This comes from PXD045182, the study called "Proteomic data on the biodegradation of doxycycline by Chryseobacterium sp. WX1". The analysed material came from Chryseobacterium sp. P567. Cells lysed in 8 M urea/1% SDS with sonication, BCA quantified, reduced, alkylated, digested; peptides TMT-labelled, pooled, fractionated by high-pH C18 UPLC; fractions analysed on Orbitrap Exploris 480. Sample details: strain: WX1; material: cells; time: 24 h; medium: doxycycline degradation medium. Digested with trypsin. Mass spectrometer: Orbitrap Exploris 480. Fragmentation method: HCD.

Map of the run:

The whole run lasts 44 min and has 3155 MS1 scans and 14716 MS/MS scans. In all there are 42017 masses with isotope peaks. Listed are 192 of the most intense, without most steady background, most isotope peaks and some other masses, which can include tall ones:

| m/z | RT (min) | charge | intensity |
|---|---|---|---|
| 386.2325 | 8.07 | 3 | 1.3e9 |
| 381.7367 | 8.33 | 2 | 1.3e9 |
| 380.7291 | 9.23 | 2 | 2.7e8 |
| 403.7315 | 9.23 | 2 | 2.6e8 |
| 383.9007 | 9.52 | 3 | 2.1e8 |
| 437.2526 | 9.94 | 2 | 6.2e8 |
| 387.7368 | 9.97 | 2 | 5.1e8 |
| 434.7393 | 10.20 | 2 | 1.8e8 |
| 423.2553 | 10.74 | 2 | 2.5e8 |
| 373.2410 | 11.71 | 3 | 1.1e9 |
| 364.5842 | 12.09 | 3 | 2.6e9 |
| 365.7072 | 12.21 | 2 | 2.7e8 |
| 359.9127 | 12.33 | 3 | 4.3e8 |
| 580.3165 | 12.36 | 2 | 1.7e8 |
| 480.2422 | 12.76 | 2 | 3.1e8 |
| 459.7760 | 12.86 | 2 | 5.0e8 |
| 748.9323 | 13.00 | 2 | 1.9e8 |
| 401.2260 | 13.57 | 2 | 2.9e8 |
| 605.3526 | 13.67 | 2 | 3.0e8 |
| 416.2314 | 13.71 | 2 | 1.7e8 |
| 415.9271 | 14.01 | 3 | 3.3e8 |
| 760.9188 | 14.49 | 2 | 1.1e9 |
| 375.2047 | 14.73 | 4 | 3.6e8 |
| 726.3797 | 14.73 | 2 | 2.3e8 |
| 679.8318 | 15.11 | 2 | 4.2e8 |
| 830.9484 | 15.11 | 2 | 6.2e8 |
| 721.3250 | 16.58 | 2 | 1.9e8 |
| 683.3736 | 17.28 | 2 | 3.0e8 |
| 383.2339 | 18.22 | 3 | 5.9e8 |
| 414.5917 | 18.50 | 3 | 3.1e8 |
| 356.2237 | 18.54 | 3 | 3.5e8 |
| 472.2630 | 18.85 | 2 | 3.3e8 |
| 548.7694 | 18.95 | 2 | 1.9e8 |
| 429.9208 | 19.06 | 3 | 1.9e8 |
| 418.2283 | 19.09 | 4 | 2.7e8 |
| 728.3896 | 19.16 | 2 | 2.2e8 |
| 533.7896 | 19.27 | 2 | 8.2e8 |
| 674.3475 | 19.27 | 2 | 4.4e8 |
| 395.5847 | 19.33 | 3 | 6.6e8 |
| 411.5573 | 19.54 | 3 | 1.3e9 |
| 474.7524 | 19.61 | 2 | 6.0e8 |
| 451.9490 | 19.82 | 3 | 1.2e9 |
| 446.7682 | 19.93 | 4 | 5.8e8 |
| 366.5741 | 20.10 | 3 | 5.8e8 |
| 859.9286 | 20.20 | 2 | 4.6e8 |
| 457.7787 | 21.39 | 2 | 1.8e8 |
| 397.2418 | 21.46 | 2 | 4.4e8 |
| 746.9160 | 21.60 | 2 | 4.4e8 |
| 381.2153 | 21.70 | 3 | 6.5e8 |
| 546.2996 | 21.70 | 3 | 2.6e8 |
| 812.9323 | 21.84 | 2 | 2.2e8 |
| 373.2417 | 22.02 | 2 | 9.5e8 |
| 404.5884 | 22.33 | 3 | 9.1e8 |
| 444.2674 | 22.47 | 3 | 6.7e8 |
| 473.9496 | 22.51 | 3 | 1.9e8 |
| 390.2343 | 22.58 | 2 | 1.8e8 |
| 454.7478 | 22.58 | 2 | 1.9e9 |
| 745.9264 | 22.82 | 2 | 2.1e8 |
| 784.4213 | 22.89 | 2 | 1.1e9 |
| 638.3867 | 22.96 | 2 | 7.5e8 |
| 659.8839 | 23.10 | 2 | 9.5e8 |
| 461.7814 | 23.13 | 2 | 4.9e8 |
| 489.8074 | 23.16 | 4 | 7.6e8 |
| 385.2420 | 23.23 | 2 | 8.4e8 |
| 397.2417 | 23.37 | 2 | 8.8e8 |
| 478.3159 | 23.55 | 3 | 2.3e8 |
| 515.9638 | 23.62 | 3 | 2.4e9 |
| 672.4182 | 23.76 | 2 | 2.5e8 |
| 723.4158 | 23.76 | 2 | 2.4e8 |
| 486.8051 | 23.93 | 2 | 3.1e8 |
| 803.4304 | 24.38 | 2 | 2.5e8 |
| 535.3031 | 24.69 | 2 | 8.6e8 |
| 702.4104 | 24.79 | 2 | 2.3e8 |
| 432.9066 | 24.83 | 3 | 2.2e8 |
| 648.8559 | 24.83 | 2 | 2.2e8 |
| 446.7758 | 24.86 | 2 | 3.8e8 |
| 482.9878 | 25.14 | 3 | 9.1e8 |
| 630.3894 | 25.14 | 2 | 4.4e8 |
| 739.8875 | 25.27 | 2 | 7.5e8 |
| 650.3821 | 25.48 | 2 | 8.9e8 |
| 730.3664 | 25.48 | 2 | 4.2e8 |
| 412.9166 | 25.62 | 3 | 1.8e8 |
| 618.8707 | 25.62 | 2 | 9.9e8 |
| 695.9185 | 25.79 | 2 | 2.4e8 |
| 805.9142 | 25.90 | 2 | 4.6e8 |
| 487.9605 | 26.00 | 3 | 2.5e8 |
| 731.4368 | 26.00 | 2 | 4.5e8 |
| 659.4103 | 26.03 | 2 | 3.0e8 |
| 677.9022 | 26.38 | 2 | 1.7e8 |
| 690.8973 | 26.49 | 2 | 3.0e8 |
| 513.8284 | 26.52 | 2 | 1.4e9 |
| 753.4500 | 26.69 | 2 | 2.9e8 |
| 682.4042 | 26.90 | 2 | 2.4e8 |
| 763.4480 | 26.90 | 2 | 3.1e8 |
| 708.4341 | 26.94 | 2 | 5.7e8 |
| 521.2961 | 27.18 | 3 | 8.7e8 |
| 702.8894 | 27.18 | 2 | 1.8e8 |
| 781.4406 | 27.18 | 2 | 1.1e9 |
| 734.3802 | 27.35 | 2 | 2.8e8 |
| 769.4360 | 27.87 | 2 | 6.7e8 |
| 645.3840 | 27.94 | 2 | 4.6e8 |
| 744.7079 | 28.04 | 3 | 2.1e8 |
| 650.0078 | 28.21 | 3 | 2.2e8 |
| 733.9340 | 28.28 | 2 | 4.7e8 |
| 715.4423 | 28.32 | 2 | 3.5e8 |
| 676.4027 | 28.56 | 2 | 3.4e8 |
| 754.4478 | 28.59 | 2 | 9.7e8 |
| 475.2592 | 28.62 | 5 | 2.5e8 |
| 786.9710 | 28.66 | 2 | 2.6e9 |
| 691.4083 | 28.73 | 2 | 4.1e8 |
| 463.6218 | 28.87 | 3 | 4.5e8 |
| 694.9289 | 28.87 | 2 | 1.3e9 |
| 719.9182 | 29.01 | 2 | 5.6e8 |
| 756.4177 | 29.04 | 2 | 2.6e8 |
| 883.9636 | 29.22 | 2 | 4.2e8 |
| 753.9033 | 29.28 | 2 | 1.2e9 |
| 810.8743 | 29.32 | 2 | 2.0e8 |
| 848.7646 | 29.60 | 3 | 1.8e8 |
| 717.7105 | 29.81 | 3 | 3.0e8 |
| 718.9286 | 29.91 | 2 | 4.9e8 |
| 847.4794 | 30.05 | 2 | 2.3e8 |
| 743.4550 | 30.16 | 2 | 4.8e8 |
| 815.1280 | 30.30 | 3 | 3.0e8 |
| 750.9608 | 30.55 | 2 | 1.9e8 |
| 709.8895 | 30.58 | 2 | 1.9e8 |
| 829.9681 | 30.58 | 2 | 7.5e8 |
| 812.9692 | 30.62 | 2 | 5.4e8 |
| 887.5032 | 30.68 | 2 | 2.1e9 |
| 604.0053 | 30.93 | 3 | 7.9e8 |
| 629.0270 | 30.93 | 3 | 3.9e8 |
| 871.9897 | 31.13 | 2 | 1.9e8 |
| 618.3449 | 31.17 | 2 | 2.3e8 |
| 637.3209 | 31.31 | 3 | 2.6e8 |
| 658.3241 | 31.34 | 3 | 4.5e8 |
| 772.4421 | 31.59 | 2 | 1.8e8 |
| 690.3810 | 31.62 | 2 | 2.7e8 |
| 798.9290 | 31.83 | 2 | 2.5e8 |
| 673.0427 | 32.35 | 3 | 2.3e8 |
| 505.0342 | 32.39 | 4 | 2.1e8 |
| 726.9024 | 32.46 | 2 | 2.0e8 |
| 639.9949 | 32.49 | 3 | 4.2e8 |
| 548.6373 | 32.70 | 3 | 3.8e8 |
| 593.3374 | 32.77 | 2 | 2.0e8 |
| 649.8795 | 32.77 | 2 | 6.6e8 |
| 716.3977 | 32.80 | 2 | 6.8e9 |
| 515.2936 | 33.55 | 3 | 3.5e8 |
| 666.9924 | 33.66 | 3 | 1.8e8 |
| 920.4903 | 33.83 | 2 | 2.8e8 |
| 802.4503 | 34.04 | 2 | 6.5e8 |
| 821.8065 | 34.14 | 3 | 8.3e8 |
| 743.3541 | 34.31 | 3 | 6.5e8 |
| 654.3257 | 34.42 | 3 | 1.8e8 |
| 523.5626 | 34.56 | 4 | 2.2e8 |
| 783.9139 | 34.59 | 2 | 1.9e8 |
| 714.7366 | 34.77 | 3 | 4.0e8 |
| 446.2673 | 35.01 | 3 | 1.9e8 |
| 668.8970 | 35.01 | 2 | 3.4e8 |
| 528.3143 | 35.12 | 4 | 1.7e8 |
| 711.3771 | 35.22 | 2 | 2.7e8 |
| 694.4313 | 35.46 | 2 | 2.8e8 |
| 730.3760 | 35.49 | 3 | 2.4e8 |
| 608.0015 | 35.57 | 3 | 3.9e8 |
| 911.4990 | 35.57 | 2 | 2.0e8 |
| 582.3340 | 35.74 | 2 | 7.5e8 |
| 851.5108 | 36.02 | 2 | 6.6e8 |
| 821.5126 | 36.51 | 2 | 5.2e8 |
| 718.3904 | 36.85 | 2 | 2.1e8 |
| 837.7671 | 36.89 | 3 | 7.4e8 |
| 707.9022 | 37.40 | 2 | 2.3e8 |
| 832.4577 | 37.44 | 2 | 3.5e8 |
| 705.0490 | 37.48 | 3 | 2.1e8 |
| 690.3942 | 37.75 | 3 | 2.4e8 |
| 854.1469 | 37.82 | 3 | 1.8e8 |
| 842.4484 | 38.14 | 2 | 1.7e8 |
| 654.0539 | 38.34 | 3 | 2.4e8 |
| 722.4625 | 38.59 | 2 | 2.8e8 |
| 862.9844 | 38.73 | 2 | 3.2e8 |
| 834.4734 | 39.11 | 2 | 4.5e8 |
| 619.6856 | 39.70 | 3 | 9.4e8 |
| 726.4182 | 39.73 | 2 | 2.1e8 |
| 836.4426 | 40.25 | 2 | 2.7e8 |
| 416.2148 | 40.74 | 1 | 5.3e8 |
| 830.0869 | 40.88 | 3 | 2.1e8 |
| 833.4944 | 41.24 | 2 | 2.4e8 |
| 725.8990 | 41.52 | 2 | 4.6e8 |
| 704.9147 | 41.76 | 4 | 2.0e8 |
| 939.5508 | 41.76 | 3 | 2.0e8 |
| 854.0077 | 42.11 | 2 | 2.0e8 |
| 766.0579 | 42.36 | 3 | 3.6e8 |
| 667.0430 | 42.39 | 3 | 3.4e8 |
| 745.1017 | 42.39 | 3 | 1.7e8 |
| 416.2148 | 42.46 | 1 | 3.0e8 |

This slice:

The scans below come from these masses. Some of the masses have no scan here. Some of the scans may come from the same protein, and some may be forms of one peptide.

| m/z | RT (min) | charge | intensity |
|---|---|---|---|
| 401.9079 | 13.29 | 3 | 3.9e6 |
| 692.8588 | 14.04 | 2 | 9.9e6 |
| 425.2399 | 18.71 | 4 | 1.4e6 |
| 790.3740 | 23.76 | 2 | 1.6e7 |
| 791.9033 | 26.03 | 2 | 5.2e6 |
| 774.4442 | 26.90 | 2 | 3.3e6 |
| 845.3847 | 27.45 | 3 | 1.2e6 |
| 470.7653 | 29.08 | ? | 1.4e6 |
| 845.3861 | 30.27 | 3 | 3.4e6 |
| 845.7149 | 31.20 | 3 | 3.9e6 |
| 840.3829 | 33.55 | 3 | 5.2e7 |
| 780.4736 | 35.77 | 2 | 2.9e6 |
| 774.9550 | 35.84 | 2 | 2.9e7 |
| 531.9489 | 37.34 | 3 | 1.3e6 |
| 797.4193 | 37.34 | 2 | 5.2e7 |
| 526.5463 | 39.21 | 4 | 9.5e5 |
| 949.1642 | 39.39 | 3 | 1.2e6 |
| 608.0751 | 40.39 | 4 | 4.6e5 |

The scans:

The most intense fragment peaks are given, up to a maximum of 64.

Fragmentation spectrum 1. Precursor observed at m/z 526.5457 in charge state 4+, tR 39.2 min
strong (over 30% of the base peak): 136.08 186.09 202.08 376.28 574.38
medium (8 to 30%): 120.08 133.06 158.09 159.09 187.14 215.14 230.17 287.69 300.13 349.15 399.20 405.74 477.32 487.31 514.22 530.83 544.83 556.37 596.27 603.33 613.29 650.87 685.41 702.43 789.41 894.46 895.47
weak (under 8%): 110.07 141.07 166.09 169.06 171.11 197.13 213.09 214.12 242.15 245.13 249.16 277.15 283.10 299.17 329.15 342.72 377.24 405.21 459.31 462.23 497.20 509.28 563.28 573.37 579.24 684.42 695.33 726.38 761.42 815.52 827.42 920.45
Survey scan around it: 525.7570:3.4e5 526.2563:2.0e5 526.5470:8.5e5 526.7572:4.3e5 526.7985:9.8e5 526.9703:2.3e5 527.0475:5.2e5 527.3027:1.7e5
Sequence: NANVDVITLGQYLQPTK(tmt) (near certain)
Explained peaks:
136.08  imm. Y
158.09  a2
169.06  b2-NH3
171.11  internal LG
186.09  b2
187.14  internal IT-CO
197.13  internal IT-H2O
214.12  internal NV
215.14  internal IT
230.17  tag ion
242.15  internal LQ
249.16  internal YL-CO
277.15  internal YL
283.10  b3-NH3
287.69  y3(2+)
299.17  internal LGQ
300.13  b3
329.15  internal NVD
342.72  y4-H2O(2+)
349.15  internal GQY
376.28  y1
399.20  b4
405.21  internal QYL
459.31  y2-H2O
462.23  internal LGQY
477.32  y2
497.20  b5-NH3
514.22  b5
556.37  y3-H2O
574.38  y3
596.27  b6-NH3
613.29  b6
684.42  y4-H2O
685.41  y4-NH3
702.43  y4
726.38  b7
815.52  y5
827.42  b8

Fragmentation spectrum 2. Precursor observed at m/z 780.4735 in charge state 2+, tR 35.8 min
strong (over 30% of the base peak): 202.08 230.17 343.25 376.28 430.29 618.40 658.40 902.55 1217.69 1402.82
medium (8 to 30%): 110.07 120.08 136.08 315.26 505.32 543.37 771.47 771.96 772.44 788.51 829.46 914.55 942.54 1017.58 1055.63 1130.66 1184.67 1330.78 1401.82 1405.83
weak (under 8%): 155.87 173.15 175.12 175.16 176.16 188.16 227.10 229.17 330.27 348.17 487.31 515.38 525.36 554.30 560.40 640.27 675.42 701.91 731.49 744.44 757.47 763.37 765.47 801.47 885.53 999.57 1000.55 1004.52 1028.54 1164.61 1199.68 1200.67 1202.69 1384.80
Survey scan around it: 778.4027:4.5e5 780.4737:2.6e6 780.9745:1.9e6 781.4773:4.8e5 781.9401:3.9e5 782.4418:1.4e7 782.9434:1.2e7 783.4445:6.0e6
Sequence: (tmt)-ISIDNGILEK(tmt) (near certain)
Explained peaks:
230.17  tag ion
315.26  a1
343.25  b1
376.28  y1
430.29  b2
487.31  y2-H2O
505.32  y2
515.38  a3
525.36  b3-H2O
543.37  b3
618.40  y3
658.40  b4
731.49  y4
771.47  precursor-H2O(2+)
771.96  precursor-NH3(2+)
772.44  b5
788.51  y5
801.47  a6
829.46  b6
885.53  y6-NH3
902.55  y6
914.55  a7
942.54  b7
999.57  y7-H2O
1000.55  y7-NH3
1017.58  y7
1055.63  b8
1130.66  y8
1184.67  b9
1199.68  y9-H2O
1200.67  y9-NH3
1217.69  y9

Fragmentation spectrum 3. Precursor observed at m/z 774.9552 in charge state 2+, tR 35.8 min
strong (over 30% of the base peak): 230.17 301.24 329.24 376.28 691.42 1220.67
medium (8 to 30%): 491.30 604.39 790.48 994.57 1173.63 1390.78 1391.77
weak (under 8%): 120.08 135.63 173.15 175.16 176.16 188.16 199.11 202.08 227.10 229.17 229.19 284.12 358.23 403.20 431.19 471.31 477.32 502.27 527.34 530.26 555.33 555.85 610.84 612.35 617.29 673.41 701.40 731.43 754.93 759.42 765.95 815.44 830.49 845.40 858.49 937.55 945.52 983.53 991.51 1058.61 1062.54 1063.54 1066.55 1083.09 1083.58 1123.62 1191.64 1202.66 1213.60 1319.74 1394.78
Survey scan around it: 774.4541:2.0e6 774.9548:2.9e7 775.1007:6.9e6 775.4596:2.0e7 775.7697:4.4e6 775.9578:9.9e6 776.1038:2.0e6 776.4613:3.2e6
Sequence: (tmt)-VPQ(deam)GFVSLDK(tmt) (near certain)
Explained peaks:
120.08  imm. F
199.11  internal PQ(deam)-CO
227.10  internal PQ(deam)
230.17  tag ion
284.12  internal PQ(deam)G
301.24  a1
329.24  b1
376.28  y1
431.19  internal PQ(deam)GF
491.30  y2
527.34  a3
530.26  internal PQ(deam)GFV
555.33  b3
604.39  y3
610.84  y9(2+)
612.35  b4
617.29  internal PQ(deam)GFVS
691.42  y4
731.43  a5
759.42  b5
765.95  precursor-H2O(2+)
790.48  y5
830.49  a6
858.49  b6
937.55  y6
945.52  b7
994.57  y7
1058.61  b8
1123.62  y8
1173.63  b9
1202.66  y9-H2O
1220.67  y9

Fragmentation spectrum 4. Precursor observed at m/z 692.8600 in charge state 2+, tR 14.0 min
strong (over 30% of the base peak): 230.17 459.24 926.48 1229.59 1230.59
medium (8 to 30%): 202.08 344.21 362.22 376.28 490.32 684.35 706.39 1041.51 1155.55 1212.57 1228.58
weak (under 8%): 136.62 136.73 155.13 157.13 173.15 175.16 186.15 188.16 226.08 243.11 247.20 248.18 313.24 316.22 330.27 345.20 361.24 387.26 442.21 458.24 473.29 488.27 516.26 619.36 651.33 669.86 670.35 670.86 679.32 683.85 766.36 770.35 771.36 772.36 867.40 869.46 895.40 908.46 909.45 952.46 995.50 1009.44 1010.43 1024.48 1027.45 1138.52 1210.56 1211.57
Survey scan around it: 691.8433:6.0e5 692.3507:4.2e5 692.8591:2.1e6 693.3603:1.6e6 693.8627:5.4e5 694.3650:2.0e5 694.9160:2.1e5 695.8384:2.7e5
Sequence: (tmt)-NN(deam)GYSENK(tmt) (near certain)
Explained peaks:
230.17  tag ion
316.22  a1
344.21  b1
376.28  y1
442.21  b2-NH3
459.24  b2
473.29  y2-NH3
488.27  a3
490.32  y2
516.26  b3
619.36  y3
651.33  a4
679.32  b4
683.85  precursor-H2O(2+)
684.35  precursor-NH3(2+)
706.39  y4
766.36  b5
867.40  a6
869.46  y5
895.40  b6
908.46  y6-H2O
909.45  y6-NH3
926.48  y6
1009.44  b7
1024.48  y7-NH3
1041.51  y7

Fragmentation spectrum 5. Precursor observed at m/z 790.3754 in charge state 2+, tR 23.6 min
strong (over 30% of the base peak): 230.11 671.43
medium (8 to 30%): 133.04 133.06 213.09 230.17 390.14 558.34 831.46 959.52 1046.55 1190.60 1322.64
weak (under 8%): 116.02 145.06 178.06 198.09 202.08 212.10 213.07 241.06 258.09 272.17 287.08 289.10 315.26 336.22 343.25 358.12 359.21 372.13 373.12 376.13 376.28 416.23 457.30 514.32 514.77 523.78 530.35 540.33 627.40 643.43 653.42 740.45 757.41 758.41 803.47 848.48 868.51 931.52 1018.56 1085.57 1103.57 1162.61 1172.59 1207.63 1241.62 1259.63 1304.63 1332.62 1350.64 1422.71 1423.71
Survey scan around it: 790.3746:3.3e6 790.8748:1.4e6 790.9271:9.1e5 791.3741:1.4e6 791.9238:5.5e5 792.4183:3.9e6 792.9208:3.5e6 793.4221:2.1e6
Sequence: (tmt)-LNTIC(cam)QSGSC(cam)PN (near certain)
Explained peaks:
133.04  imm. C(cam)
133.06  y1
145.06  internal SG
212.10  y2-H2O
213.09  y2-NH3
230.11  y2
230.17  tag ion
258.09  internal C(cam)P
289.10  internal C(cam)Q
315.26  a1
343.25  b1
358.12  internal C(cam)QS-H2O
372.13  y3-H2O
373.12  y3-NH3
376.13  internal C(cam)QS
390.14  y3
457.30  b2
530.35  a3
540.33  b3-H2O
558.34  b3
643.43  a4
653.42  b4-H2O
671.43  b4
803.47  a5
831.46  b5
931.52  a6
959.52  b6
1018.56  a7
1046.55  b7
1085.57  b8-H2O
1103.57  b8
1162.61  a9
1172.59  b9-H2O
1190.60  b9
1322.64  a10
1332.62  b10-H2O
1350.64  b10

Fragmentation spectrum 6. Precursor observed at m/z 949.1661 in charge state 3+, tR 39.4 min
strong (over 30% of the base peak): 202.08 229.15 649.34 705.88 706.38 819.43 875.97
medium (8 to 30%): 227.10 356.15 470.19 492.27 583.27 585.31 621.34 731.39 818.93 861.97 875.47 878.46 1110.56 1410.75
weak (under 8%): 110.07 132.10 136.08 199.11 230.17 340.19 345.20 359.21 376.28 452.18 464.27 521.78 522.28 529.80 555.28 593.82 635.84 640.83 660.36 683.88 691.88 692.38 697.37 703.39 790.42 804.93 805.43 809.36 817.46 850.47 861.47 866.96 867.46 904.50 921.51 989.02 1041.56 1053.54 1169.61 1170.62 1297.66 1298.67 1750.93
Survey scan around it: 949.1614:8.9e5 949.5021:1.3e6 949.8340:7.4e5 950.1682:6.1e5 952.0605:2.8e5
Sequence: (tmt)-EYVPVSHQQLPEIPEENIVGEPL (near certain)
Explained peaks:
110.07  imm. H
132.10  y1
136.08  imm. Y
199.11  internal PE-CO
227.10  internal PE
229.15  y2
230.17  tag ion
340.19  y3-H2O
356.15  internal PEE
359.21  b1
470.19  internal PEEN
522.28  b2
583.27  internal PEENI
585.31  b8(2+)
621.34  b3
640.83  b9-NH3(2+)
649.34  b9(2+)
697.37  b10-NH3(2+)
705.88  b10(2+)
706.38  b10(2+) 13C
817.46  b5
818.93  b12(2+)
819.43  b12(2+) 13C
866.96  b13-NH3(2+)
867.46  b13-NH3(2+) 13C
875.47  b13(2+)
875.97  b13(2+) 13C
904.50  b6
1041.56  b7
1169.61  b8
1297.66  b9
1298.67  b9 13C
1410.75  b10

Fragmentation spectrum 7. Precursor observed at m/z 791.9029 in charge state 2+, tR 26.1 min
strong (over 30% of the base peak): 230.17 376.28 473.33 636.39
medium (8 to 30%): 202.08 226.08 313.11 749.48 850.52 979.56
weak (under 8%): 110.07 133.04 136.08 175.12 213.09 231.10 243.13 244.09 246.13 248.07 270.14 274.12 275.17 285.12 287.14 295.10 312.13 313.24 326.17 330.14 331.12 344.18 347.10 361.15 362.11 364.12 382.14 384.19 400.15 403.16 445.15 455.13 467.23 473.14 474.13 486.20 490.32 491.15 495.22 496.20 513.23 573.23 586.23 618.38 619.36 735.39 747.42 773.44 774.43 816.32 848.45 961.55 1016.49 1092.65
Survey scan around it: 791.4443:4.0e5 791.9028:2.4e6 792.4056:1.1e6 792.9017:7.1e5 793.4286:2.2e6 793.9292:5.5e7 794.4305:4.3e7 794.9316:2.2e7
Sequence: ENSC(cam)IETIYPK(tmt) (near certain)
Explained peaks:
133.04  imm. C(cam)
136.08  imm. Y
213.09  internal ET-H2O
226.08  b2-H2O
230.17  tag ion
231.10  internal ET
243.13  internal IE
244.09  b2
246.13  internal C(cam)I-CO
248.07  internal SC(cam)
274.12  internal C(cam)I
313.11  b3-H2O
326.17  internal IET-H2O
331.12  b3
344.18  internal IET
361.15  internal SC(cam)I
362.11  internal NSC(cam)
376.28  y1
403.16  internal C(cam)IE
473.14  b4-H2O
473.33  y2
474.13  b4-NH3
491.15  b4
586.23  b5-H2O
618.38  y3-H2O
619.36  y3-NH3
636.39  y3
749.48  y4
816.32  b7-H2O
850.52  y5
961.55  y6-H2O
979.56  y6
1092.65  y7

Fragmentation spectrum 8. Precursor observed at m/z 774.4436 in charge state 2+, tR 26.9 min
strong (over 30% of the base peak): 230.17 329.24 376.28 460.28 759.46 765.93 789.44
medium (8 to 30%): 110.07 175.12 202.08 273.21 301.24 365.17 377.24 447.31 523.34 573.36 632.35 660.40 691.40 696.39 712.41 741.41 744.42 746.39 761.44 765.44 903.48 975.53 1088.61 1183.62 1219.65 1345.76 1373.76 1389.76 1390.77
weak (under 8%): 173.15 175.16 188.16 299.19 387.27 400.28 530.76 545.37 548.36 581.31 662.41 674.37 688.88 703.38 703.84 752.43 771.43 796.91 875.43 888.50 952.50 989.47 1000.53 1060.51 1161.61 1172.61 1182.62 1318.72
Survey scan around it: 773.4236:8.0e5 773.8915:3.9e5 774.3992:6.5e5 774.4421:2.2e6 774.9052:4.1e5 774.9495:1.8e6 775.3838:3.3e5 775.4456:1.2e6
Sequence: (tmt)-VMISEPNTAK(tmt) (near certain)
Explained peaks:
230.17  tag ion
301.24  a1
329.24  b1
376.28  y1
447.31  y2
460.28  b2
545.37  a3
548.36  y3
573.36  b3
660.40  b4
662.41  y4
759.46  y5
761.44  a5
765.44  precursor-H2O(2+)
765.93  precursor-NH3(2+)
771.43  b5-H2O
789.44  b5
888.50  y6
975.53  y7
1000.53  b7
1088.61  y8
1172.61  b9
1219.65  y9

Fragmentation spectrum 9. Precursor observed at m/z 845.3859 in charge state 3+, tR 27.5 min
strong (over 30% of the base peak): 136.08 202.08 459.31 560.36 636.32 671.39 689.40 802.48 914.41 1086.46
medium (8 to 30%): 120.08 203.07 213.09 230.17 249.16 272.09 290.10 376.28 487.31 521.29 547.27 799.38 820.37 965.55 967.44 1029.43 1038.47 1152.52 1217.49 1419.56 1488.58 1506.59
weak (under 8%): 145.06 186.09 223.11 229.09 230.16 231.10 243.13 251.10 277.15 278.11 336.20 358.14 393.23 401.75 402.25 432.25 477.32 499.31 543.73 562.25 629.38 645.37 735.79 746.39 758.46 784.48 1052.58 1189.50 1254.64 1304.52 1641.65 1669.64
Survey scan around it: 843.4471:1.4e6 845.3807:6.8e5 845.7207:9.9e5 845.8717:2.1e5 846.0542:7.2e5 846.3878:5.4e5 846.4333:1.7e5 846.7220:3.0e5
Sequence: (tmt)-YQDYDNGMSDSYIEM(ox)TK(tmt) (likely) or (tmt)-YQDYDNGM(ox)SDSYIEMTK(tmt) (long shot)
Explained peaks for the first candidate:
136.08  imm. Y
230.16  y2-H2O(2+)
230.17  tag ion
272.09  internal SDS-H2O
290.10  internal SDS
376.28  y1
393.23  b1
459.31  y2-H2O
477.32  y2
521.29  b2
560.36  y3-CH4SO
636.32  b3
689.40  y4-CH4SO
799.38  b4
802.48  y5-CH4SO
914.41  b5
965.55  y6-CH4SO
1052.58  y7-CH4SO
1254.64  y9-CH4SO
1488.58  b11-NH3

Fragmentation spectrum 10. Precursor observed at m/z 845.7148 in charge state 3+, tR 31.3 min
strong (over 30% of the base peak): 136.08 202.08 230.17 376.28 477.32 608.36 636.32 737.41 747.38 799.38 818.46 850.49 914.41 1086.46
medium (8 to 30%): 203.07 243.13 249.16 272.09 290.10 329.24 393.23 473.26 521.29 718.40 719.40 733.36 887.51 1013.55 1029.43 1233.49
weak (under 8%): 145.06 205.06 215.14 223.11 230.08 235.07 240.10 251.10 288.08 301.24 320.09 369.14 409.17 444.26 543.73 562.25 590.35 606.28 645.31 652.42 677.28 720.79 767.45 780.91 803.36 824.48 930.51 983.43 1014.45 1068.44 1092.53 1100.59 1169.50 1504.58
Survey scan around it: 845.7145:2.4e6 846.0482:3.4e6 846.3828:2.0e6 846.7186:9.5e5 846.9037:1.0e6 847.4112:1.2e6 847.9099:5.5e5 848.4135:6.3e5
Sequence: (tmt)-YQDYDN(deam)GM(ox)SDSYIEMTK(tmt) (near certain)
Explained peaks:
136.08  imm. Y
203.07  internal SD
205.06  internal GM(ox)
215.14  internal IE-CO
223.11  internal SY-CO
230.17  tag ion
235.07  internal M(ox)S
243.13  internal IE
251.10  internal SY
272.09  internal SDS-H2O
288.08  internal DN(deam)G
290.10  internal SDS
320.09  internal N(deam)GM(ox)
376.28  y1
393.23  b1
477.32  y2
521.29  b2
590.35  y3-H2O
608.36  y3
636.32  b3
719.40  y4-H2O
737.41  y4
799.38  b4
850.49  y5
914.41  b5
1013.55  y6
1029.43  b6
1068.44  b7-H2O
1086.46  b7
1100.59  y7
1169.50  b8-CH4SO
1233.49  b8
1504.58  b11-H2O

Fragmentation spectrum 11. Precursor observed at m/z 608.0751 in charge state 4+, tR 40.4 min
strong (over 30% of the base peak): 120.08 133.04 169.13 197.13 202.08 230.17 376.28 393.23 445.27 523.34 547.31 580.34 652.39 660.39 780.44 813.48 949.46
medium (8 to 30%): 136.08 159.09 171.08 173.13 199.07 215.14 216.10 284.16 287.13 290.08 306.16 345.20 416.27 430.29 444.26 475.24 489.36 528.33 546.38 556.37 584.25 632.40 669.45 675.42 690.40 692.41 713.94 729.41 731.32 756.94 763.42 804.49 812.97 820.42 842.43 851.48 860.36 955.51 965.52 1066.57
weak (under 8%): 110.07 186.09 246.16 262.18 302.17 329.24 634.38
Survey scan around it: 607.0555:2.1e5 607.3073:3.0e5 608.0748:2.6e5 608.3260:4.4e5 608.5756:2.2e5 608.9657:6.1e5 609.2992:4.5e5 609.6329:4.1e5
Sequence: (tmt)-YPGIC(cam)EITSITNAQEFK(tmt) (near certain)
Explained peaks:
120.08  imm. F
133.04  imm. C(cam)
136.08  imm. Y
186.09  internal NA
197.13  internal IT-H2O
215.14  internal IT
216.10  internal TN
230.17  tag ion
262.18  y2(2+)
284.16  internal ITS-H2O
287.13  internal TNA
290.08  internal C(cam)E
302.17  internal ITS
376.28  y1
393.23  b1
523.34  y2
547.31  b3
632.40  a4
634.38  y3-H2O
652.39  y3
660.39  b4
763.42  y4-NH3
780.44  y4
820.42  b5
851.48  y5
949.46  b6
965.52  y6
1066.57  y7

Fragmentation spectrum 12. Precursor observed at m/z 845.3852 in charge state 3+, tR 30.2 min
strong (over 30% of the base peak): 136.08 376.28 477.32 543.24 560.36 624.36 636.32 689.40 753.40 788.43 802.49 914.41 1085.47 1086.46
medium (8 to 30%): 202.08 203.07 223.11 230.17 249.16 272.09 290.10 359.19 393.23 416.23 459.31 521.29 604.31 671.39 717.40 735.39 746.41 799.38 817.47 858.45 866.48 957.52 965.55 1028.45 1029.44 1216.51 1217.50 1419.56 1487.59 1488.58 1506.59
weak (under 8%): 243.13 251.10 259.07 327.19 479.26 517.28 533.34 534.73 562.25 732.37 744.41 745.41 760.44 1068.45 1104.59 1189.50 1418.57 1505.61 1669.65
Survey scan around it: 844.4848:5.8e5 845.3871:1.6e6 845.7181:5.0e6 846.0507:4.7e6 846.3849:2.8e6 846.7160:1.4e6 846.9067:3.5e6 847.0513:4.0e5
Against scan 10, this peptide measures about 0.99 Da lighter. Recurring here: scan 10's b1, b2, b3, b4, b5, y1 and y2. Moved by the same mass: scan 10's b6 to 1028.45, b7 to 1085.47.
Sequence: (tmt)-YQDYDNGMSDSYIEM(ox)TK(tmt) (near certain)
Explained peaks:
136.08  imm. Y
203.07  internal SD
223.11  internal SY-CO
230.17  tag ion
243.13  internal IE
251.10  internal SY
272.09  internal SDS-H2O
290.10  internal SDS
376.28  y1
393.23  b1
459.31  y2-H2O
477.32  y2
521.29  b2
560.36  y3-CH4SO
624.36  y3
636.32  b3
689.40  y4-CH4SO
735.39  y4-H2O
753.40  y4
799.38  b4
802.49  y5-CH4SO
866.48  y5
914.41  b5
965.55  y6-CH4SO
1028.45  b6
1068.45  b7-NH3
1085.47  b7
1216.51  b8
1418.57  b10
1487.59  b11-H2O
1488.58  b11-NH3
1505.61  b11

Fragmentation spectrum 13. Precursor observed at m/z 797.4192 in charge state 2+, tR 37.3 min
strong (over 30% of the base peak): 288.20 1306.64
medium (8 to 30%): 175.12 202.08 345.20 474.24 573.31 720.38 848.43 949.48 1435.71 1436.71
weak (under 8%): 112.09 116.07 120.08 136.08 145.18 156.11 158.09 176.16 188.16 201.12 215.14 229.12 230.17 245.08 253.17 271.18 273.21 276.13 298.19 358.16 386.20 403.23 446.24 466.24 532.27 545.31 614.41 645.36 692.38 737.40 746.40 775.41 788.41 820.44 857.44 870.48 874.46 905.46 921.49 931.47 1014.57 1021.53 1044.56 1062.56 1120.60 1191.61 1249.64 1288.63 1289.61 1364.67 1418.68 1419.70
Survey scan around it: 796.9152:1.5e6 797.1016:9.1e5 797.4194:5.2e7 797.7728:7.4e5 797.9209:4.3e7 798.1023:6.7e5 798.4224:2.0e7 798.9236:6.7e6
Sequence: (tmt)-DEVFQTIEDIR (near certain)
Explained peaks:
112.09  imm. R-NH3
120.08  imm. F
158.09  y1-NH3
175.12  y1
201.12  internal EV-CO
215.14  internal TI
229.12  internal EV
230.17  tag ion
245.08  internal ED
271.18  y2-NH3
276.13  internal FQ
288.20  y2
345.20  b1
358.16  internal IED
386.20  y3-NH3
403.23  y3
446.24  a2
474.24  b2
532.27  y4
545.31  a3
573.31  b3
645.36  y5
692.38  a4
720.38  b4
746.40  y6
788.41  precursor-H2O(2+)
820.44  a5
848.43  b5
857.44  y7-NH3
874.46  y7
921.49  a6
931.47  b6-H2O
949.48  b6
1021.53  y8
1044.56  b7-H2O
1062.56  b7
1120.60  y9
1191.61  b8
1249.64  y10
1288.63  b9-H2O
1289.61  b9-NH3
1306.64  b9

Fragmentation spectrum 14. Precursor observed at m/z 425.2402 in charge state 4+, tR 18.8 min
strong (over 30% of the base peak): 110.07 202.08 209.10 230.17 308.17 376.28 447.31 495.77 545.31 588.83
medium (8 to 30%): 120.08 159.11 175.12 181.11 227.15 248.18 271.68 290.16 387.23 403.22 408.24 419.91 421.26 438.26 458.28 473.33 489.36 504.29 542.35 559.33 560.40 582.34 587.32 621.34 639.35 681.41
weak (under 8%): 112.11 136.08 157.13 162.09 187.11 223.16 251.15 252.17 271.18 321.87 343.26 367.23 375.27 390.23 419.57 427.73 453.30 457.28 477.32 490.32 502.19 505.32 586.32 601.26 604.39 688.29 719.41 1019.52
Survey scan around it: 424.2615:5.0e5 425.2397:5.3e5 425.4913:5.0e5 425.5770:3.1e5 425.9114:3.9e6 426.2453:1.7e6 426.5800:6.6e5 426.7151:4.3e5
Sequence: HAVLTSVDRDDLK(tmt) (near certain)
Explained peaks:
110.07  imm. H
159.11  internal SV-CO
181.11  a2
187.11  internal SV
209.10  b2
230.17  tag ion
290.16  b3-H2O
308.17  b3
376.28  y1
421.26  b4
438.26  y5(2+)
489.36  y2
495.77  y6(2+)
502.19  internal DRDD
504.29  b5-H2O
545.31  y7(2+)
588.83  y8(2+)
604.39  y3
639.35  y9(2+)
719.41  y4

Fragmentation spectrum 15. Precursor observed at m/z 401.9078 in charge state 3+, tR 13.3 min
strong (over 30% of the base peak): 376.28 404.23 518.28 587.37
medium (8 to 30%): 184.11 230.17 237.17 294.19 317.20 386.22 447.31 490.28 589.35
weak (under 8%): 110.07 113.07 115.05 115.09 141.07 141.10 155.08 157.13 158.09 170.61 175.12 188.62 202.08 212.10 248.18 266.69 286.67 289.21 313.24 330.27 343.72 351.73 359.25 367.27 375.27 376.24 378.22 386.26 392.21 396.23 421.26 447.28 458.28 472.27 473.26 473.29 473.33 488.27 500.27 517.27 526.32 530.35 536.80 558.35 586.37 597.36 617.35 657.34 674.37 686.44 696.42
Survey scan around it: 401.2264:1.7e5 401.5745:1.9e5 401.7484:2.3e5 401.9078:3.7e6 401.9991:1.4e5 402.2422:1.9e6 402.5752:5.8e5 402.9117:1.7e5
Sequence: (tmt)-SSNVGT(-h2o)AK(tmt) (very likely)
Explained peaks:
113.07  internal GT(-h2o)-CO
141.07  internal GT(-h2o)
155.08  internal T(-h2o)A
212.10  internal GT(-h2o)A
230.17  tag ion
289.21  a1
294.19  y4(2+)
317.20  b1
343.72  y5(2+)
359.25  y1-NH3
376.24  a2
376.28  y1
386.22  b2-H2O
396.23  precursor-NH3(3+)
404.23  b2
447.31  y2
490.28  a3
500.27  b3-H2O
518.28  b3
530.35  y3
587.37  y4
589.35  a4
617.35  b4
657.34  b5-NH3
674.37  b5
686.44  y5

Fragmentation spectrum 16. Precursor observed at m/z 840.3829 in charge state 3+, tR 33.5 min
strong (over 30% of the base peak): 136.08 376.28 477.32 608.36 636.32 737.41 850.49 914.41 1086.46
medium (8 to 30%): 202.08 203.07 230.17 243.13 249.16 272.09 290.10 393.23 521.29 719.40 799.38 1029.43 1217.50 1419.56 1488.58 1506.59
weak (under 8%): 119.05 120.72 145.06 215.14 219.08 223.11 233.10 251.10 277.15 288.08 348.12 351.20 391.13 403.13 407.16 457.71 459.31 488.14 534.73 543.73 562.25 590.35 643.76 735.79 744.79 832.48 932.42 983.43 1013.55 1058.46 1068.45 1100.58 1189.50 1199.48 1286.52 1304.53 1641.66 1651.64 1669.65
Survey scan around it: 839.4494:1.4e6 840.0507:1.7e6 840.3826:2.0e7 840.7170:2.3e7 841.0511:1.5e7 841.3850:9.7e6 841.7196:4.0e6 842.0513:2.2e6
Compared with scan 10, the neutral mass is about 16.00 Da lighter. The peaks in common include that scan's b7, y1, y2, y3, y4, y5, y6 and y7. Moved by the same mass: that scan's b8 to 1217.50.
Sequence: (tmt)-YQDYDN(deam)GMSDSYIEMTK(tmt) (near certain)
Explained peaks:
136.08  imm. Y
203.07  internal SD
215.14  internal IE-CO
219.08  internal MS
223.11  internal SY-CO
230.17  tag ion
233.10  internal MT
243.13  internal IE
249.16  internal YI-CO
251.10  internal SY
272.09  internal SDS-H2O
277.15  internal YI
288.08  internal DN(deam)G
290.10  internal SDS
376.28  y1
391.13  internal N(deam)GMS
393.23  b1
407.16  internal QDY
459.31  y2-H2O
477.32  y2
521.29  b2
590.35  y3-H2O
608.36  y3
636.32  b3
719.40  y4-H2O
737.41  y4
799.38  b4
832.48  y5-H2O
850.49  y5
914.41  b5
1013.55  y6
1029.43  b6
1058.46  a7
1068.45  b7-H2O
1086.46  b7
1100.58  y7
1189.50  a8
1199.48  b8-H2O
1217.50  b8
1286.52  b9-H2O
1304.53  b9
1419.56  b10
1488.58  b11-H2O
1506.59  b11
1641.66  a12
1651.64  b12-H2O
1669.65  b12

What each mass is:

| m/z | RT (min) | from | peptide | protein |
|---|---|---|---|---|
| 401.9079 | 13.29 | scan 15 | (tmt)-SSNVGT(-h2o)AK(tmt) | PASTA domain-containing protein (A0A411DSC3) |
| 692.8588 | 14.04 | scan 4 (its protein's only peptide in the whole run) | (tmt)-NN(deam)GYSENK(tmt) | IucA/IucC family siderophore biosynthesis protein (A0A411DMM2) (rests on one peptide) |
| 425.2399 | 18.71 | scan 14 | HAVLTSVDRDDLK(tmt) | lipA |
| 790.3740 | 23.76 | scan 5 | (tmt)-LNTIC(cam)QSGSC(cam)PN | lipA |
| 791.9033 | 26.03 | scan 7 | ENSC(cam)IETIYPK(tmt) | mannose-1-phosphate guanylyltransferase (A0A411DU89) |
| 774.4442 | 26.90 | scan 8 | (tmt)-VMISEPNTAK(tmt) | PASTA domain-containing protein (A0A411DSC3) |
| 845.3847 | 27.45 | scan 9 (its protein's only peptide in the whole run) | (tmt)-YQDYDNGMSDSYIEM(ox)TK(tmt) (site uncertain) | Tetratricopeptide repeat protein (A0A0N0IWW7) (rests on one peptide) |
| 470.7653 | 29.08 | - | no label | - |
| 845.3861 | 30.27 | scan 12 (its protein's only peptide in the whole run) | (tmt)-YQDYDNGMSDSYIEM(ox)TK(tmt) | Tetratricopeptide repeat protein (A0A0N0IWW7) (rests on one peptide) |
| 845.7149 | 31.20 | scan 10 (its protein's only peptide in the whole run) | (tmt)-YQDYDN(deam)GM(ox)SDSYIEMTK(tmt) | Tetratricopeptide repeat protein (A0A0N0IWW7) (rests on one peptide) |
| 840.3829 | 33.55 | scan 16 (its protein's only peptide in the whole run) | (tmt)-YQDYDN(deam)GMSDSYIEMTK(tmt) | Tetratricopeptide repeat protein (A0A0N0IWW7) (rests on one peptide) |
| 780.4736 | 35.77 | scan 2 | (tmt)-ISIDNGILEK(tmt) | mannose-1-phosphate guanylyltransferase (A0A411DU89) |
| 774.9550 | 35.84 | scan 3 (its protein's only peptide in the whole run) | (tmt)-VPQ(deam)GFVSLDK(tmt) | Adenosine kinase (A0AAD0YW33) (rests on one peptide) |
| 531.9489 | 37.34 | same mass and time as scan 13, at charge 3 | (tmt)-DEVFQTIEDIR | lipA |
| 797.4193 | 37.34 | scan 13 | (tmt)-DEVFQTIEDIR | lipA |
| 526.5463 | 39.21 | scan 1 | NANVDVITLGQYLQPTK(tmt) | lipA |
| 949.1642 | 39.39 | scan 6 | (tmt)-EYVPVSHQQLPEIPEENIVGEPL | mannose-1-phosphate guanylyltransferase (A0A411DU89) |
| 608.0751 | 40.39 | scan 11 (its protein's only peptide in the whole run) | (tmt)-YPGIC(cam)EITSITNAQEFK(tmt) | glgP (rests on one peptide) |

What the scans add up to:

- Scans 1, 5, 13 and 14: 4 peptides of Lipoyl synthase (lipA, A0A1Z3VXC1, Chryseobacterium indologenes). These scans cover residues 38-49, 104-116 and 215-242 of its 288 residues.
- Scans 2, 6 and 7: 3 peptides of mannose-1-phosphate guanylyltransferase (EU348_18925, A0A411DU89, Chryseobacterium indologenes). These scans cover residues 55-77, 223-233 and 237-246 of its 350 residues.
- Scans 8 and 15: 2 peptides of PASTA domain-containing protein (EU348_19605, A0A411DSC3, Chryseobacterium indologenes). These scans cover residues 360-367 and 545-554 of its 663 residues.